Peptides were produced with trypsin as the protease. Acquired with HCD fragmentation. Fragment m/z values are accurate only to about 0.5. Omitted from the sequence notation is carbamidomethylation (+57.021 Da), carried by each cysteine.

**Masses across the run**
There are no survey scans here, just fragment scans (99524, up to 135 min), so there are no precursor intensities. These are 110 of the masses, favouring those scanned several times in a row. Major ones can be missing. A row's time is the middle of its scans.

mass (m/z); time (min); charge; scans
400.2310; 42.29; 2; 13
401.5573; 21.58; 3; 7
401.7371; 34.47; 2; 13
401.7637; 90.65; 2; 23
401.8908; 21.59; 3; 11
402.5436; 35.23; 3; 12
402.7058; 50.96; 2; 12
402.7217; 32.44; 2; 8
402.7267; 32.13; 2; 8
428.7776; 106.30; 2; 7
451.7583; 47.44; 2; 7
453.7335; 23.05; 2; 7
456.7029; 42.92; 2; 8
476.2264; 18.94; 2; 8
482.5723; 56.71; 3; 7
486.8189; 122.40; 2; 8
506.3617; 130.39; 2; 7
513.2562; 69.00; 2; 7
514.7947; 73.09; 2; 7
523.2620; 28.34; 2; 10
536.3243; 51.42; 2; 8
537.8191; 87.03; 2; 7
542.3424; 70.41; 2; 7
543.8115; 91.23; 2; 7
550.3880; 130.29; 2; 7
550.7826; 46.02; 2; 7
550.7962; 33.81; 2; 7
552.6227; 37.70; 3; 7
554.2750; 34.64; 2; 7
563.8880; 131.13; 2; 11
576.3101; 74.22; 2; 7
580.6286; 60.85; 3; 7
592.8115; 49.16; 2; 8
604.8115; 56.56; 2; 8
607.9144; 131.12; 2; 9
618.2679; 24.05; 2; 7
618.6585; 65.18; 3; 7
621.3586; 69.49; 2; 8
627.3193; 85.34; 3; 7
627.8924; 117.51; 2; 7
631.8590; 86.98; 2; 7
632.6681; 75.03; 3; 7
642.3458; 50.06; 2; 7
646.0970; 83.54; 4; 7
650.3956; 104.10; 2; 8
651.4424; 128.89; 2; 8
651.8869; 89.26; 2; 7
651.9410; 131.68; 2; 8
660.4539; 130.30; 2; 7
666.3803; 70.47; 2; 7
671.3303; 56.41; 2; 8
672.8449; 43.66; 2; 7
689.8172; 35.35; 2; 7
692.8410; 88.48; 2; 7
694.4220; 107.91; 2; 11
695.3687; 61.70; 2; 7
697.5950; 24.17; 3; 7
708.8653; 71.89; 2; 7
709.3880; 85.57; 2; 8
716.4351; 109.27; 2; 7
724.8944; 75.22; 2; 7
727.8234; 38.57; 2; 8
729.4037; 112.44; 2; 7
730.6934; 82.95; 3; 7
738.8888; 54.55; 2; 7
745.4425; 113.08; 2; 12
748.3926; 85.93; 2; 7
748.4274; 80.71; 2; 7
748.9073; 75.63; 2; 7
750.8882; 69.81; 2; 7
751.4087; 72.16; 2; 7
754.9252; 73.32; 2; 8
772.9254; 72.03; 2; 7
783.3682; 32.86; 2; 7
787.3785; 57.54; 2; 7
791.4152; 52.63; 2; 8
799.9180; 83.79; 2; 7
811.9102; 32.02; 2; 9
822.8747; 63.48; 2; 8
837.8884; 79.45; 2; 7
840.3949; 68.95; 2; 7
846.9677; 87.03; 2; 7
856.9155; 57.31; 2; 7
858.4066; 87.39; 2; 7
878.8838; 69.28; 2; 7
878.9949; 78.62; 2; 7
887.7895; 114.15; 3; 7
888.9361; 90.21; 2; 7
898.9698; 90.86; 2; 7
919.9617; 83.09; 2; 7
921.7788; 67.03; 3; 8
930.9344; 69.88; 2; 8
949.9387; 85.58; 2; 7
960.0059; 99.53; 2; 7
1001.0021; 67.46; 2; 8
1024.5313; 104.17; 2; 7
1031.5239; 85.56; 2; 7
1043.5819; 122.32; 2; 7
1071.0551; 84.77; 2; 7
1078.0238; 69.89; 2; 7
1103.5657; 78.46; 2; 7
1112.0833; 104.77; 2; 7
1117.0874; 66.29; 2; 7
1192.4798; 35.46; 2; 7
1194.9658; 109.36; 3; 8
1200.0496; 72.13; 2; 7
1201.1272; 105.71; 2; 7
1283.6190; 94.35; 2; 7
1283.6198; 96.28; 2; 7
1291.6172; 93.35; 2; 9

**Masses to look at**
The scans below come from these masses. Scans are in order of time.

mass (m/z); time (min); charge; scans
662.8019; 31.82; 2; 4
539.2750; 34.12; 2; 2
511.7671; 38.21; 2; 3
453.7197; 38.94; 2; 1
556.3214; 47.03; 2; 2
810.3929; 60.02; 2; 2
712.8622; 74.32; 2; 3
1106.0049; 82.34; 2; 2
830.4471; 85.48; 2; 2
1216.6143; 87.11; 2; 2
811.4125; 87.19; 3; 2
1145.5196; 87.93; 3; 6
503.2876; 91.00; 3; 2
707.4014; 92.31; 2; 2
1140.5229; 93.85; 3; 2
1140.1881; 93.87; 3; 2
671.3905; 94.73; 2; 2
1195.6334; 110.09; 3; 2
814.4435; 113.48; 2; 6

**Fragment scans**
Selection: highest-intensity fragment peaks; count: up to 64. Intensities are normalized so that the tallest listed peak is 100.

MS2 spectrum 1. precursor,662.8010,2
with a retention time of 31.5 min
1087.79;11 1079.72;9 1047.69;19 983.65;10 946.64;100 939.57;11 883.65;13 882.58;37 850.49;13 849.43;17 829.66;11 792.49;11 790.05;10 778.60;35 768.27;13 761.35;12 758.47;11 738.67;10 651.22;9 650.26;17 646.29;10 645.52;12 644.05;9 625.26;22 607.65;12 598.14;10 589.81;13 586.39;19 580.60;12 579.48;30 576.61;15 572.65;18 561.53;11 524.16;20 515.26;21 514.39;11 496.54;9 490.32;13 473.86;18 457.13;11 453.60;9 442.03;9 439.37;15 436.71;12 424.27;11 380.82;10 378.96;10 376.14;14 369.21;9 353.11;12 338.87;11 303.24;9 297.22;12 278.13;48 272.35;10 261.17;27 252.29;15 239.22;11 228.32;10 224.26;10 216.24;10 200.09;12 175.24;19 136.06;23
What each peak is:
* 175.24 = y1
* 579.48 = y5
* 650.26 = y6
* 778.60 = y7
* 849.43 = y8
* 946.64 = y9
* 473.86 = y9++
* 1047.69 = y10
* 278.13 = b2
* 490.32 = y4-H2O
* 261.17 = b2-NH3
* 580.60 = y5 isotope
* 651.22 = y6 isotope
Proposed peptide: YNTPAQAADAM[+15.9949]R
Match probability: 0.99

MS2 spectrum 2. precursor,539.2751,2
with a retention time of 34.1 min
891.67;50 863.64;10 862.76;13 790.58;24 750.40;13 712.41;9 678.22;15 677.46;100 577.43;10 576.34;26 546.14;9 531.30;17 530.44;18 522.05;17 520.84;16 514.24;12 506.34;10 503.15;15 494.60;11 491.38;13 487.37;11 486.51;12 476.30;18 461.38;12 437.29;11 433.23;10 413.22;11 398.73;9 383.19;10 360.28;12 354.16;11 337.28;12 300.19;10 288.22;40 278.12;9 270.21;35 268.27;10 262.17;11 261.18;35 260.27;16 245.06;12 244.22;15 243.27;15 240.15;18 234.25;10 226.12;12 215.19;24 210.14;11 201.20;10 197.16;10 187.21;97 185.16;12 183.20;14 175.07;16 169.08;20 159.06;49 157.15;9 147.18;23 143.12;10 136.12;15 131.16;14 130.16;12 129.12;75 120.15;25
What each peak is:
* 147.18 = y1
* 261.18 = y2
* 360.28 = y3
* 461.38 = y4
* 576.34 = y5
* 677.46 = y6
* 790.58 = y7
* 891.67 = y8
* 187.21 = b2
* 288.22 = b3
* 129.12 = y1-H2O
* 243.27 = y2-H2O
* 169.08 = b2-H2O
* 270.21 = b3-H2O
* 383.19 = b4-H2O
* 159.06 = a2
* 260.27 = a3
* 530.44 = parent-H2O++
* 577.43 = y5 isotope
Proposed peptide: DATLTDTVNK
Match probability: 0.99

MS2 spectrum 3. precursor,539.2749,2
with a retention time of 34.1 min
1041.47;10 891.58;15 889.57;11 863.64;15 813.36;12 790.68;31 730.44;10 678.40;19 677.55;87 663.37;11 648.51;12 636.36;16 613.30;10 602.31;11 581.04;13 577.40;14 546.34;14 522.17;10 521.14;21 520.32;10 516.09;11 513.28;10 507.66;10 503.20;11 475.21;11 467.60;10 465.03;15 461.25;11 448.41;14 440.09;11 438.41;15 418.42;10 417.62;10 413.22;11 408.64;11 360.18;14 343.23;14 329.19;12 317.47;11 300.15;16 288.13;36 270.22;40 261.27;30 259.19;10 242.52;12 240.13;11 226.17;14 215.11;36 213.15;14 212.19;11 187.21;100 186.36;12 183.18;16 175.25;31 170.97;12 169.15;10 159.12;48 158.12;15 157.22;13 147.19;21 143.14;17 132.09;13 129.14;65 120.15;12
The same precursor as scan 2 and at about the same time. Shared peaks include that scan's b3, y1, y2, y3, y4, y6, y7 and y8.
What each peak is:
* 147.19 = y1
* 261.27 = y2
* 360.18 = y3
* 461.25 = y4
* 677.55 = y6
* 790.68 = y7
* 891.58 = y8
* 187.21 = b2
* 288.13 = b3
* 129.14 = y1-H2O
* 169.15 = b2-H2O
* 270.22 = b3-H2O
* 159.12 = a2
* 678.40 = y6 isotope
Proposed peptide: DATLTDTVNK
Match probability: 0.99

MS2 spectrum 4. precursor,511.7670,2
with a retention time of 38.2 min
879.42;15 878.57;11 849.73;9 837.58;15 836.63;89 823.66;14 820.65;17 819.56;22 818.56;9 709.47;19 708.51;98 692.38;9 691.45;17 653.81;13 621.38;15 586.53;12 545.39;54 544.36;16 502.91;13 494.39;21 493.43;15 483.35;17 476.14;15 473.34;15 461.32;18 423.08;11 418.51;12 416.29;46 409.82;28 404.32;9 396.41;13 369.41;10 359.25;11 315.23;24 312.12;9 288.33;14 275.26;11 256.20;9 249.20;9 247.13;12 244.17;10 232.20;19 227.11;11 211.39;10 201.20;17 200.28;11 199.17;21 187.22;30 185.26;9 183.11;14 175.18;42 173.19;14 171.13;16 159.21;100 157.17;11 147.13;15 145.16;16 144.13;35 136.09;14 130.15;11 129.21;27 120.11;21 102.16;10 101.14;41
What each peak is:
* 175.18 = y1
* 288.33 = y2
* 359.25 = y3
* 416.29 = y4
* 545.39 = y5
* 708.51 = y6
* 836.63 = y7
* 187.22 = b2
* 315.23 = b3
* 157.17 = y1-H2O
* 691.45 = y6-NH3
* 461.32 = b4-NH3
* 159.21 = a2
* 502.91 = parent-H2O++
* 136.09 = imm. Y
* 692.38 = y6-NH3 isotope
* 709.47 = y6 isotope
* 837.58 = y7 isotope
Proposed peptide: SVQYEGALR
Match probability: 0.99

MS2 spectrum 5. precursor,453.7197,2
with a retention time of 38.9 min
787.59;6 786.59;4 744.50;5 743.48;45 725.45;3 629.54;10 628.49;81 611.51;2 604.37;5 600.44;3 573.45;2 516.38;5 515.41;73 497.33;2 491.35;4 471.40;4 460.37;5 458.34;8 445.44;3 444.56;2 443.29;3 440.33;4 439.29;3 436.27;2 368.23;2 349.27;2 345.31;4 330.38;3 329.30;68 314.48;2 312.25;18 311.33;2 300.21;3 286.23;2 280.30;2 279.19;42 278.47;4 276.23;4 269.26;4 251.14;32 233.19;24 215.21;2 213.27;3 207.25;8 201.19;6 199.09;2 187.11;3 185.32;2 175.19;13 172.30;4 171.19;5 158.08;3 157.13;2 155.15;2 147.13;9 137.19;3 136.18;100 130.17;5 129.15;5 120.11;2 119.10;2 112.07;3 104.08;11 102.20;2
What each peak is:
* 175.19 = y1
* 329.30 = y3
* 458.34 = y4
* 515.41 = y5
* 628.49 = y6
* 743.48 = y7
* 279.19 = b2
* 215.21 = y2-NH3
* 312.25 = y3-NH3
* 440.33 = y4-H2O
* 497.33 = y5-H2O
* 725.45 = y7-H2O
* 251.14 = a2
* 516.38 = y5 isotope
* 629.54 = y6 isotope
* 744.50 = y7 isotope
Proposed peptide: YDLGEPGR
Match probability: 0.99

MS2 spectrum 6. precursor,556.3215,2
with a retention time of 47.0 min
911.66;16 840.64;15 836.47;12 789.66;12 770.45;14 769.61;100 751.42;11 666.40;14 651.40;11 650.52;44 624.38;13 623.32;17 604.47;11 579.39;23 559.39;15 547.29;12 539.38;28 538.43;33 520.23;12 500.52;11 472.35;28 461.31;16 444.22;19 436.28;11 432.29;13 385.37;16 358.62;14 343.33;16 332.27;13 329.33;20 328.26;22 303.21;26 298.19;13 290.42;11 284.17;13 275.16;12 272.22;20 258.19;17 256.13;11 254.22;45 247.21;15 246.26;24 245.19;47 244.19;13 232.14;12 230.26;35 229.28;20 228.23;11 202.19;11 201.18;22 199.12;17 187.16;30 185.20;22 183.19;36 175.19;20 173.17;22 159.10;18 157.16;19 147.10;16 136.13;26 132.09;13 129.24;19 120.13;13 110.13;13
What each peak is:
* 147.10 = y1
* 246.26 = y2
* 472.35 = y4
* 559.39 = y5
* 769.61 = y7
* 385.37 = y7++
* 840.64 = y8
* 911.66 = y9
* 201.18 = b2
* 272.22 = b3
* 343.33 = b4
* 228.23 = y2-H2O
* 183.19 = b2-H2O
* 254.22 = b3-H2O
* 173.17 = a2
* 244.19 = a3
* 547.29 = parent-H2O++
* 770.45 = y7 isotope
Proposed peptide: ISAAPLSPEVK
Match probability: 0.99

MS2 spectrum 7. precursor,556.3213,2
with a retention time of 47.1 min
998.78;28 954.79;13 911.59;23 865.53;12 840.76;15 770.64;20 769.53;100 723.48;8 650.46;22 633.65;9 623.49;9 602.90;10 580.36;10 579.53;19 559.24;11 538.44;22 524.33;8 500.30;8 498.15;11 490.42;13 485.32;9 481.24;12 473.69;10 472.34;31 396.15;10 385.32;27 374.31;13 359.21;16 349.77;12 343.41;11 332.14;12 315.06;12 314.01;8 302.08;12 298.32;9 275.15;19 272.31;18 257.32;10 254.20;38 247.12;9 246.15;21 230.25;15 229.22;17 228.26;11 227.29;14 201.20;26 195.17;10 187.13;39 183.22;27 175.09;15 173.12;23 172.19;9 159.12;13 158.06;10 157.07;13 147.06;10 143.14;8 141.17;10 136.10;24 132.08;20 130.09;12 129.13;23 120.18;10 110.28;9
Same precursor as scan 6 and at about the same time. Recurring here: scan 6's b4, y1, y2, y4, y5, y7, y7++ and y9.
What each peak is:
* 147.06 = y1
* 246.15 = y2
* 472.34 = y4
* 559.24 = y5
* 769.53 = y7
* 385.32 = y7++
* 911.59 = y9
* 201.20 = b2
* 272.31 = b3
* 343.41 = b4
* 129.13 = y1-H2O
* 229.22 = y2-NH3
* 183.22 = b2-H2O
* 254.20 = b3-H2O
* 173.12 = a2
* 770.64 = y7 isotope
Proposed peptide: ISAAPLSPEVK
Match probability: 0.99

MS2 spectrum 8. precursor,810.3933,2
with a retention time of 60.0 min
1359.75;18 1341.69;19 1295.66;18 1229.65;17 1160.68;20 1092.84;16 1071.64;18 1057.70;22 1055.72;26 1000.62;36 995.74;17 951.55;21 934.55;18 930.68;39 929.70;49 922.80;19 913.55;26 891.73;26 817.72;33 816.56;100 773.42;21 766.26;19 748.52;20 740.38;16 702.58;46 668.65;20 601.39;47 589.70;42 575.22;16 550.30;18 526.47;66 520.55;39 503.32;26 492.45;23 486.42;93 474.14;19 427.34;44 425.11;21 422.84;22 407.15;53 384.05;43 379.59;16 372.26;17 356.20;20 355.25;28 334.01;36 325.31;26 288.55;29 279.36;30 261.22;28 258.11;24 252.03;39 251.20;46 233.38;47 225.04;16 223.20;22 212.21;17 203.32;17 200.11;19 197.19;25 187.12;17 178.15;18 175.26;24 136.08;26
What each peak is:
* 913.55 = y7
* 1000.62 = y8
* 1071.64 = y9
* 1229.65 = y11
* 261.22 = b2
* 1359.75 = b12
* 372.26 = b3-H2O
* 601.39 = b6-H2O
* 816.56 = b8-H2O
* 233.38 = a2
* 1341.69 = b12-H2O or y12-NH3
* 136.08 = imm. Y
* 817.72 = b8-H2O isotope
Proposed peptide: LFEGTASQM[+15.9949]YQSLK via the M+1 peak
Match probability: 0.60

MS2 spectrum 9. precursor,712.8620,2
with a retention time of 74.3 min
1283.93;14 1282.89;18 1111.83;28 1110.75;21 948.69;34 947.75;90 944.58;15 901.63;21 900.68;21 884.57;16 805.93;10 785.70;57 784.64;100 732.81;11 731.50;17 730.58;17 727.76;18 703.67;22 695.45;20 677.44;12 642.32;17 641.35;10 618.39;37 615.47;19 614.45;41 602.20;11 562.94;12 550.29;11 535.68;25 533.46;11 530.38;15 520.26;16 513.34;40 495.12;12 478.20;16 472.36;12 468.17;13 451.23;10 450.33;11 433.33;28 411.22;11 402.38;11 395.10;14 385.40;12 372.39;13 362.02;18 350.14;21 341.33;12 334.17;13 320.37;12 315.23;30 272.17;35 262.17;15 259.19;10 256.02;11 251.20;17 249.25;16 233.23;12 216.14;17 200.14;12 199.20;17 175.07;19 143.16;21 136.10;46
What each peak is:
* 175.07 = y1
* 272.17 = y2
* 385.40 = y3
* 513.34 = y4
* 614.45 = y5
* 727.76 = y6
* 784.64 = y7
* 947.75 = y8
* 1110.75 = y9
* 1282.89 = y11
* 677.44 = y12++
* 143.16 = b2
* 315.23 = b4
* 478.20 = b5
* 641.35 = b6
* 450.33 = a5
* 136.10 = imm. Y
* 615.47 = y5 isotope
* 785.70 = y7 isotope
* 948.69 = y8 isotope
* 1283.93 = y11 isotope
Proposed peptide: AAGDYYGLTQLPR
Match probability: 0.99

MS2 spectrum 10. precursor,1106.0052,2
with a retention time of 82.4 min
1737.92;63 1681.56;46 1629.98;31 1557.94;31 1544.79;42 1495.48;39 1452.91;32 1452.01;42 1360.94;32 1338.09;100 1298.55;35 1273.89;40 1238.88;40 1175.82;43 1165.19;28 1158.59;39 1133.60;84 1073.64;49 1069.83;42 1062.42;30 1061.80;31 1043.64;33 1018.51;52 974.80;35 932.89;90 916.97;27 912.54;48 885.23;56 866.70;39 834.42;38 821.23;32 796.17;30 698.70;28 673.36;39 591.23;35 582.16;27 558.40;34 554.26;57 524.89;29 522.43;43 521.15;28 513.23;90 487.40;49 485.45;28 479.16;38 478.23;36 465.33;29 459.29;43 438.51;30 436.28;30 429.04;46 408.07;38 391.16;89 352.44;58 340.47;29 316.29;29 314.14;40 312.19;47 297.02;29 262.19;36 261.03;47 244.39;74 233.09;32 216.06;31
What each peak is:
* 244.39 = y2
* 478.23 = y4
* 1018.51 = y10
* 1133.60 = y11
* 1452.01 = y14
* 487.40 = b4-NH3
* 216.06 = a2
* 391.16 = b3 or y3
* 1452.91 = y14 isotope
Proposed peptide: QDFLQQNGFDPVDASASM[+15.9949]PK
Match probability: 0.90

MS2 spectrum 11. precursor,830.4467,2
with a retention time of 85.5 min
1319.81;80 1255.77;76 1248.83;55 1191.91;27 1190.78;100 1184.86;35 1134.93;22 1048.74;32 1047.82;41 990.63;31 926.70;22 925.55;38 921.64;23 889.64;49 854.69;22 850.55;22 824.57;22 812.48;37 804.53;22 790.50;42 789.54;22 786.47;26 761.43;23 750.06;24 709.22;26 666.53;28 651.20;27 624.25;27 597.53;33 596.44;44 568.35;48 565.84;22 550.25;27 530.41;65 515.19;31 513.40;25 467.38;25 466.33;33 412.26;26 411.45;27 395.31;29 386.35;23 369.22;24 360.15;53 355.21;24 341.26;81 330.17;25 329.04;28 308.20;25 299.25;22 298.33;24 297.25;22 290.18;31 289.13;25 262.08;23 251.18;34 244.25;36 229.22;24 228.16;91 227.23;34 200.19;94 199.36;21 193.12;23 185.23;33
What each peak is:
* 360.15 = y4
* 530.41 = y6
* 790.50 = y8
* 889.64 = y9
* 990.63 = y10
* 1047.82 = y11
* 1134.93 = y12
* 1248.83 = y13
* 1319.81 = y14
* 228.16 = b2
* 341.26 = b3
* 513.40 = y6-NH3
* 395.31 = b4-NH3
* 596.44 = b6-NH3
* 200.19 = a2
* 1048.74 = y11 isotope
Proposed peptide: NLLANSGTVLM[+15.9949]GIGAGR
Match probability: 0.99

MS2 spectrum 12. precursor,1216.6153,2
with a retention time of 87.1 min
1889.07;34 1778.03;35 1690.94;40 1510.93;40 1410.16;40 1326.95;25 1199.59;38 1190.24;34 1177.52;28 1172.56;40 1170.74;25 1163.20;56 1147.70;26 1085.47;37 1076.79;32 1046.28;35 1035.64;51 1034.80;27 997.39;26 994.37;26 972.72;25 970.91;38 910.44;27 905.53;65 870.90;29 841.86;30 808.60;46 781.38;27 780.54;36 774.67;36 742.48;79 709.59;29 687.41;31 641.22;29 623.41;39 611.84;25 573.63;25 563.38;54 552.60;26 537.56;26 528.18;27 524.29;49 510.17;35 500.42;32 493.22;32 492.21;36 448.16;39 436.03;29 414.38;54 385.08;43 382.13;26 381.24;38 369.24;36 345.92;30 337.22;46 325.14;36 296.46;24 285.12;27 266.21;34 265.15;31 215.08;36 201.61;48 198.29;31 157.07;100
What each peak is:
* 381.24 = y3
* 808.60 = y7
* 905.53 = y8
* 1147.70 = y10
* 1690.94 = y15
* 641.22 = b8
* 742.48 = b9
* 972.72 = b11
* 1085.47 = b12
* 623.41 = b8-H2O
* 1170.74 = a13
Proposed peptide: AAIEAAGGTTELISLEPGEIQSM[+15.9949]K
Match probability: 0.90

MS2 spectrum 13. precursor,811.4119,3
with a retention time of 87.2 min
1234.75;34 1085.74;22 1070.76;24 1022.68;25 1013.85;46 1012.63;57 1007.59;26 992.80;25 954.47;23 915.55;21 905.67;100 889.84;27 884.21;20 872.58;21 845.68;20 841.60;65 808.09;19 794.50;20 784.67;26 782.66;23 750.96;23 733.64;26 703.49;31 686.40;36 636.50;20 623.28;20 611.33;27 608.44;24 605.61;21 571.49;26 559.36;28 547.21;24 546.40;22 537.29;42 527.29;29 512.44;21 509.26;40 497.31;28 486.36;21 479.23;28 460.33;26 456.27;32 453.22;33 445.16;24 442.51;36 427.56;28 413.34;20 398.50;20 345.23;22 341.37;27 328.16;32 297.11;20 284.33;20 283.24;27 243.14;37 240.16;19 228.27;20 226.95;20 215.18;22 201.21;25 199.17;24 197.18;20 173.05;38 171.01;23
What each peak is:
* 509.26 = y4
* 453.22 = y8++
* 1234.75 = y11
* 456.27 = b5
* 527.29 = b6
* 841.60 = b18++
* 623.28 = b8-H2O
* 954.47 = b11-H2O
* 228.27 = a3
Proposed peptide: AAIEAAGGTTELISLEPGEIQSM[+15.9949]K
Match probability: 0.90

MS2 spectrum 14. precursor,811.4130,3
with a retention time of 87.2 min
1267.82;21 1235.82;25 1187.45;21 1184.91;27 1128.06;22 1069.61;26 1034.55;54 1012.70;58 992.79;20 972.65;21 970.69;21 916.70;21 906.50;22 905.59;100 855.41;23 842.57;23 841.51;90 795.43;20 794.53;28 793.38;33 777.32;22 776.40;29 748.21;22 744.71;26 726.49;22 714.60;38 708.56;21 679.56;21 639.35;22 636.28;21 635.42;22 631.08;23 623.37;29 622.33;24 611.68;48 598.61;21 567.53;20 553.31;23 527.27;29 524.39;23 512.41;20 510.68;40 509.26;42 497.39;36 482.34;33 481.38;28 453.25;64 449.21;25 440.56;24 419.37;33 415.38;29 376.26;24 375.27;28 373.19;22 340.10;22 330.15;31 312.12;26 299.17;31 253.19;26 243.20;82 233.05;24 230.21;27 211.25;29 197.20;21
Same precursor as scan 13 and at about the same time. Shared peaks include scan 13's b6, b18++, y4 and y8++.
What each peak is:
* 509.26 = y4
* 622.33 = y5
* 905.59 = y8
* 453.25 = y8++
* 1034.55 = y9
* 527.27 = b6
* 972.65 = b11
* 841.51 = b18++
* 623.37 = b8-H2O
* 906.50 = y8 isotope
Proposed peptide: AAIEAAGGTTELISLEPGEIQSM[+15.9949]K
Match probability: 0.90

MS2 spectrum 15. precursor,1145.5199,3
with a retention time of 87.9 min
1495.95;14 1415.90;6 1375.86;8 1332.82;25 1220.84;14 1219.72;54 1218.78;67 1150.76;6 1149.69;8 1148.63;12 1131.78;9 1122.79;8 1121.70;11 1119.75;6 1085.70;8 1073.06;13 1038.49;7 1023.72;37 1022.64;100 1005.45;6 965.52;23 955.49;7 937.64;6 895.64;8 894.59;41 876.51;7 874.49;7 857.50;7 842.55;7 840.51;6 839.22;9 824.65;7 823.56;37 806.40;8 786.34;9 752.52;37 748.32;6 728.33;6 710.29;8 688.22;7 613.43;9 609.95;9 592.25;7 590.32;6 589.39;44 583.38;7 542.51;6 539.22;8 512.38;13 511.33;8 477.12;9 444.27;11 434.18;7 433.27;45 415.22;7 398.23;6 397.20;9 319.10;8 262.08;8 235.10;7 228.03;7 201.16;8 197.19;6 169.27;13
What each peak is:
* 433.27 = y4
* 589.39 = y6
* 752.52 = y7
* 823.56 = y8
* 894.59 = y9
* 965.52 = y10
* 1022.64 = y11
* 1121.70 = y12
* 1218.78 = y13
* 609.95 = y13++
* 1332.82 = y14
* 1495.95 = y15
* 201.16 = b2
* 857.50 = b8
* 1148.63 = b10
* 1375.86 = b12
* 876.51 = y9-H2O
* 840.51 = b8-NH3
* 434.18 = y4 isotope
* 590.32 = y6 isotope
* 824.65 = y8 isotope
* 895.64 = y9 isotope
* 1023.72 = y11 isotope
* 1122.79 = y12 isotope
* 1149.69 = b10 isotope
* 1219.72 = y13 isotope
Proposed peptide: LSELNNDAQYNLNDTSM[+15.9949]YNPVGAAAYGVNGDK
Match probability: 0.99

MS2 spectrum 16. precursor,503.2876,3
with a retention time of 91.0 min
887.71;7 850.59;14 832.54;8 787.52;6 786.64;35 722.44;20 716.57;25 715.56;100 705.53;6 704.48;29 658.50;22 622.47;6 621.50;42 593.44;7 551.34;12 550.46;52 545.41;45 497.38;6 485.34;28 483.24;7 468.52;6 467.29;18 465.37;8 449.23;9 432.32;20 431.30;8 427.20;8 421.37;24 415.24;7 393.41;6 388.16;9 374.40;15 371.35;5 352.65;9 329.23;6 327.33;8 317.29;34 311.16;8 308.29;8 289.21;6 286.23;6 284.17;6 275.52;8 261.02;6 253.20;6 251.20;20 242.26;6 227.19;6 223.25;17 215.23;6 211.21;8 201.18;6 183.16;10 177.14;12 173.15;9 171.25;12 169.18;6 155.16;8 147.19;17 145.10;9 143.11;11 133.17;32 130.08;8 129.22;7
What each peak is:
* 147.19 = y1
* 317.29 = y3
* 432.32 = y4
* 545.41 = y5
* 658.50 = y6
* 715.56 = y7
* 786.64 = y8
* 887.71 = y9
* 251.20 = b2
* 308.29 = b3
* 421.37 = b4
* 211.21 = b4++
* 550.46 = b5
* 621.50 = b6
* 311.16 = b6++
* 722.44 = b7
* 850.59 = b9
* 129.22 = y1-H2O
* 242.26 = y2-H2O
* 704.48 = b7-H2O
* 832.54 = b9-H2O
* 223.25 = a2
* 593.44 = a6
* 551.34 = b5 isotope
* 622.47 = b6 isotope
* 705.53 = b7-H2O isotope
* 716.57 = y7 isotope
* 787.52 = y8 isotope
Proposed peptide: HLGIEATAGLLDGLK
Match probability: 0.99

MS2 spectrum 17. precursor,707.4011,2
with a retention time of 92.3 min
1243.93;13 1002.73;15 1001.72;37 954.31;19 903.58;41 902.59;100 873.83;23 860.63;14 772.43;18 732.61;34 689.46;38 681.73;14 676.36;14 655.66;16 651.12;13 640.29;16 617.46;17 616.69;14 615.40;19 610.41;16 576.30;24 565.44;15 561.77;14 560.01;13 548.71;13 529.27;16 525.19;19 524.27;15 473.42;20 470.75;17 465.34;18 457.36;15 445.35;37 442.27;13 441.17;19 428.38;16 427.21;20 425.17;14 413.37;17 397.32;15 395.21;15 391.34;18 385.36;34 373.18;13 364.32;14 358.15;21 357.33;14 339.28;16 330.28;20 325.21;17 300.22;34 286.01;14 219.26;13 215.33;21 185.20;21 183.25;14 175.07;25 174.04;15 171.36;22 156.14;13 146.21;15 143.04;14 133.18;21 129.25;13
What each peak is:
* 175.07 = y1
* 732.61 = y6
* 902.59 = y8
* 1001.72 = y9
* 1243.93 = y11
* 651.12 = y12++
* 171.36 = b2
* 300.22 = b3
* 413.37 = b4
* 395.21 = b4-H2O
* 143.04 = a2
* 385.36 = a4 or y3-H2O
* 903.58 = y8 isotope
* 1002.73 = y9 isotope
Proposed peptide: IGEIVGLSELEVR
Match probability: 0.99

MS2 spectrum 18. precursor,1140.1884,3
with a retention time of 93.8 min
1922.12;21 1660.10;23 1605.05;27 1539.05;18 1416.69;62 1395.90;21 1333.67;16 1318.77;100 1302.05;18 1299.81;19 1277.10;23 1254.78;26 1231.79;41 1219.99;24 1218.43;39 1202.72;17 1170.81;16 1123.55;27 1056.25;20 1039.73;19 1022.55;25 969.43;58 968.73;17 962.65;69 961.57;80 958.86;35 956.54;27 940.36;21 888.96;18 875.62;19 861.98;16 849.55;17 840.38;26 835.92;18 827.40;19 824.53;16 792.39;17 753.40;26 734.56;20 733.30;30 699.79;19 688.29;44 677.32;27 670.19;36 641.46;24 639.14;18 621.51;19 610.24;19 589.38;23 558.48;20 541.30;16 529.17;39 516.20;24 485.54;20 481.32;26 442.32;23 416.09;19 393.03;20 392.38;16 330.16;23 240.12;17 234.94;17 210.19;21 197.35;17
What each peak is:
* 589.38 = y6
* 1022.55 = y11
* 330.16 = b3
* 688.29 = b12++
* 956.54 = y19-H2O++
* 840.38 = b8-NH3
* 1218.43 = y13 or b22-H2O++
Proposed peptide: LSELNNDAQYNLNDTSMYNPVGAAAYGVNGDK
Match probability: 0.60

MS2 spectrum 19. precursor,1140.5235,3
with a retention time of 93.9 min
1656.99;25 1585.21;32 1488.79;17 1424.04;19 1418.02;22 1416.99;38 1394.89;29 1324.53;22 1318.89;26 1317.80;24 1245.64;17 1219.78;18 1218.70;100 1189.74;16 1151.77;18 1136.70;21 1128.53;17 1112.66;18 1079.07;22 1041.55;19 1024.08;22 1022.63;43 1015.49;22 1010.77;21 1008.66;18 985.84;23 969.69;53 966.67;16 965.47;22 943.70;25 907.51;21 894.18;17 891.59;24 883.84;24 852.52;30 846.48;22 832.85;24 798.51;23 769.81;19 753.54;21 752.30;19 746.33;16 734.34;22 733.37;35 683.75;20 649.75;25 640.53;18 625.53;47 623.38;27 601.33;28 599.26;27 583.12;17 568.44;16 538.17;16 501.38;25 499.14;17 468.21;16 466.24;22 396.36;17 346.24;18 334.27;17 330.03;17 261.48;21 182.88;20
What each peak is:
* 752.30 = y7
* 965.47 = y10
* 1022.63 = y11
* 1218.70 = y13
* 1079.07 = y21++
* 1488.79 = y28++
* 1245.64 = b11-NH3
* 1219.78 = y13 isotope
Proposed peptide: LSELNNDAQYNLNDTSMYNPVGAAAYGVNGDK via the M+1 peak
Match probability: 0.85

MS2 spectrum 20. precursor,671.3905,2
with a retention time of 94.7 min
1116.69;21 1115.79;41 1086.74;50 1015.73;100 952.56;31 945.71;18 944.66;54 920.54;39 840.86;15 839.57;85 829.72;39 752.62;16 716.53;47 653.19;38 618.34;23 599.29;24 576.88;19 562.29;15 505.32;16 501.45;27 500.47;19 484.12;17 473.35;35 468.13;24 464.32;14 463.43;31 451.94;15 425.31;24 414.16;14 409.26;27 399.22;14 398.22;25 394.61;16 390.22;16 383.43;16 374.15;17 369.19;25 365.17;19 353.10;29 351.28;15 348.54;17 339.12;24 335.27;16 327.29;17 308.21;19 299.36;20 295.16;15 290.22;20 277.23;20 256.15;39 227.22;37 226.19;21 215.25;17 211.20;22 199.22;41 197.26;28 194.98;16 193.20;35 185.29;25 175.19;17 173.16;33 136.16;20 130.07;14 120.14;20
What each peak is:
* 175.19 = y1
* 500.47 = y4
* 716.53 = y6
* 829.72 = y7
* 944.66 = y8
* 1015.73 = y9
* 1086.74 = y10
* 256.15 = b3
* 327.29 = b4
* 398.22 = b5
* 383.43 = y3-H2O
* 299.36 = a4
* 945.71 = y8 isotope
Proposed peptide: AALAADITDVIIR
Match probability: 0.99

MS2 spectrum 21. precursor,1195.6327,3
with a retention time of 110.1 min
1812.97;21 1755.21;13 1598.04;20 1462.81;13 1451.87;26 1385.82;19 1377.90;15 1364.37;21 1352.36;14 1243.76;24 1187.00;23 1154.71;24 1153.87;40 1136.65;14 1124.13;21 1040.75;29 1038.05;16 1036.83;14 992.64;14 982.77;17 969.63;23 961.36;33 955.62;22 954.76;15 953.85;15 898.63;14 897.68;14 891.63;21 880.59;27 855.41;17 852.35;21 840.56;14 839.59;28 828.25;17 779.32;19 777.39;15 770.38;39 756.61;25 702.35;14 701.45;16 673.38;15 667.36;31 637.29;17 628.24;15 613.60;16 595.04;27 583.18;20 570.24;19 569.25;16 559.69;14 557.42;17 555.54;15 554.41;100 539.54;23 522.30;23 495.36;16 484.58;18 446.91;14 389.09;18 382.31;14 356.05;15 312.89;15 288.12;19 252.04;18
What each peak is: -
Proposed peptide: unknown

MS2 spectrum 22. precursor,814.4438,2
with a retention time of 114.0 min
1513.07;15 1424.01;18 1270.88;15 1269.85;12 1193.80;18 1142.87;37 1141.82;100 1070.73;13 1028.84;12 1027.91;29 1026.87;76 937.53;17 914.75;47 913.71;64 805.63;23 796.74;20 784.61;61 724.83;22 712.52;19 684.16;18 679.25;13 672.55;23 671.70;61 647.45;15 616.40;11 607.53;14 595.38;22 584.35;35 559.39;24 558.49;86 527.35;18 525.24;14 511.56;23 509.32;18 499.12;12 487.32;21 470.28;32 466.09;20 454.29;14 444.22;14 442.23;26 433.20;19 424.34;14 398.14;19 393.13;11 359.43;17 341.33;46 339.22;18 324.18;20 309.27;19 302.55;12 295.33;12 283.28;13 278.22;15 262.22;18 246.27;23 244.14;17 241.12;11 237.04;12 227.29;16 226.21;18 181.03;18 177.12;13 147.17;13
What each peak is:
* 246.27 = y2
* 359.43 = y3
* 558.49 = y5
* 671.70 = y6
* 784.61 = y7
* 393.13 = y7++
* 913.71 = y8
* 1026.87 = y9
* 1141.82 = y10
* 1269.85 = y11
* 684.16 = y12++
* 1424.01 = y13
* 712.52 = y13++
* 262.22 = b3
* 1070.73 = b10
* 470.28 = b5-NH3
* 584.35 = b6-H2O
* 341.33 = b4-H2O or y3-H2O
* 487.32 = b5 or y4
* 805.63 = parent-H2O++
* 559.39 = y5 isotope
* 672.55 = y6 isotope
* 914.75 = y8 isotope
* 1027.91 = y9 isotope
* 1142.87 = y10 isotope
Proposed peptide: GFGPQDIELIAQIAR
Match probability: 0.99

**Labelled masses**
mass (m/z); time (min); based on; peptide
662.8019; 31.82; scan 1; YNTPAQAADAM[+15.9949]R
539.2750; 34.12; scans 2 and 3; DATLTDTVNK
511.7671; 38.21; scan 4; SVQYEGALR
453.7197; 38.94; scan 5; YDLGEPGR
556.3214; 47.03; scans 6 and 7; ISAAPLSPEVK
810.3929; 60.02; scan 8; LFEGTASQM[+15.9949]YQSLK via the M+1 peak (uncertain)
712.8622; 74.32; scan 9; AAGDYYGLTQLPR
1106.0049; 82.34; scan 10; QDFLQQNGFDPVDASASM[+15.9949]PK
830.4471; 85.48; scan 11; NLLANSGTVLM[+15.9949]GIGAGR
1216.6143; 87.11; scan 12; AAIEAAGGTTELISLEPGEIQSM[+15.9949]K
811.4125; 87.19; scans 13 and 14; AAIEAAGGTTELISLEPGEIQSM[+15.9949]K
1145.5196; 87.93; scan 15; LSELNNDAQYNLNDTSM[+15.9949]YNPVGAAAYGVNGDK
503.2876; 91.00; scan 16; HLGIEATAGLLDGLK
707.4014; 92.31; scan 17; IGEIVGLSELEVR
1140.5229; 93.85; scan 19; LSELNNDAQYNLNDTSMYNPVGAAAYGVNGDK via the M+1 peak
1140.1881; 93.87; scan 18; LSELNNDAQYNLNDTSMYNPVGAAAYGVNGDK (uncertain)
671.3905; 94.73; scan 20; AALAADITDVIIR
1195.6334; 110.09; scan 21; unassigned
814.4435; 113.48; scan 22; GFGPQDIELIAQIAR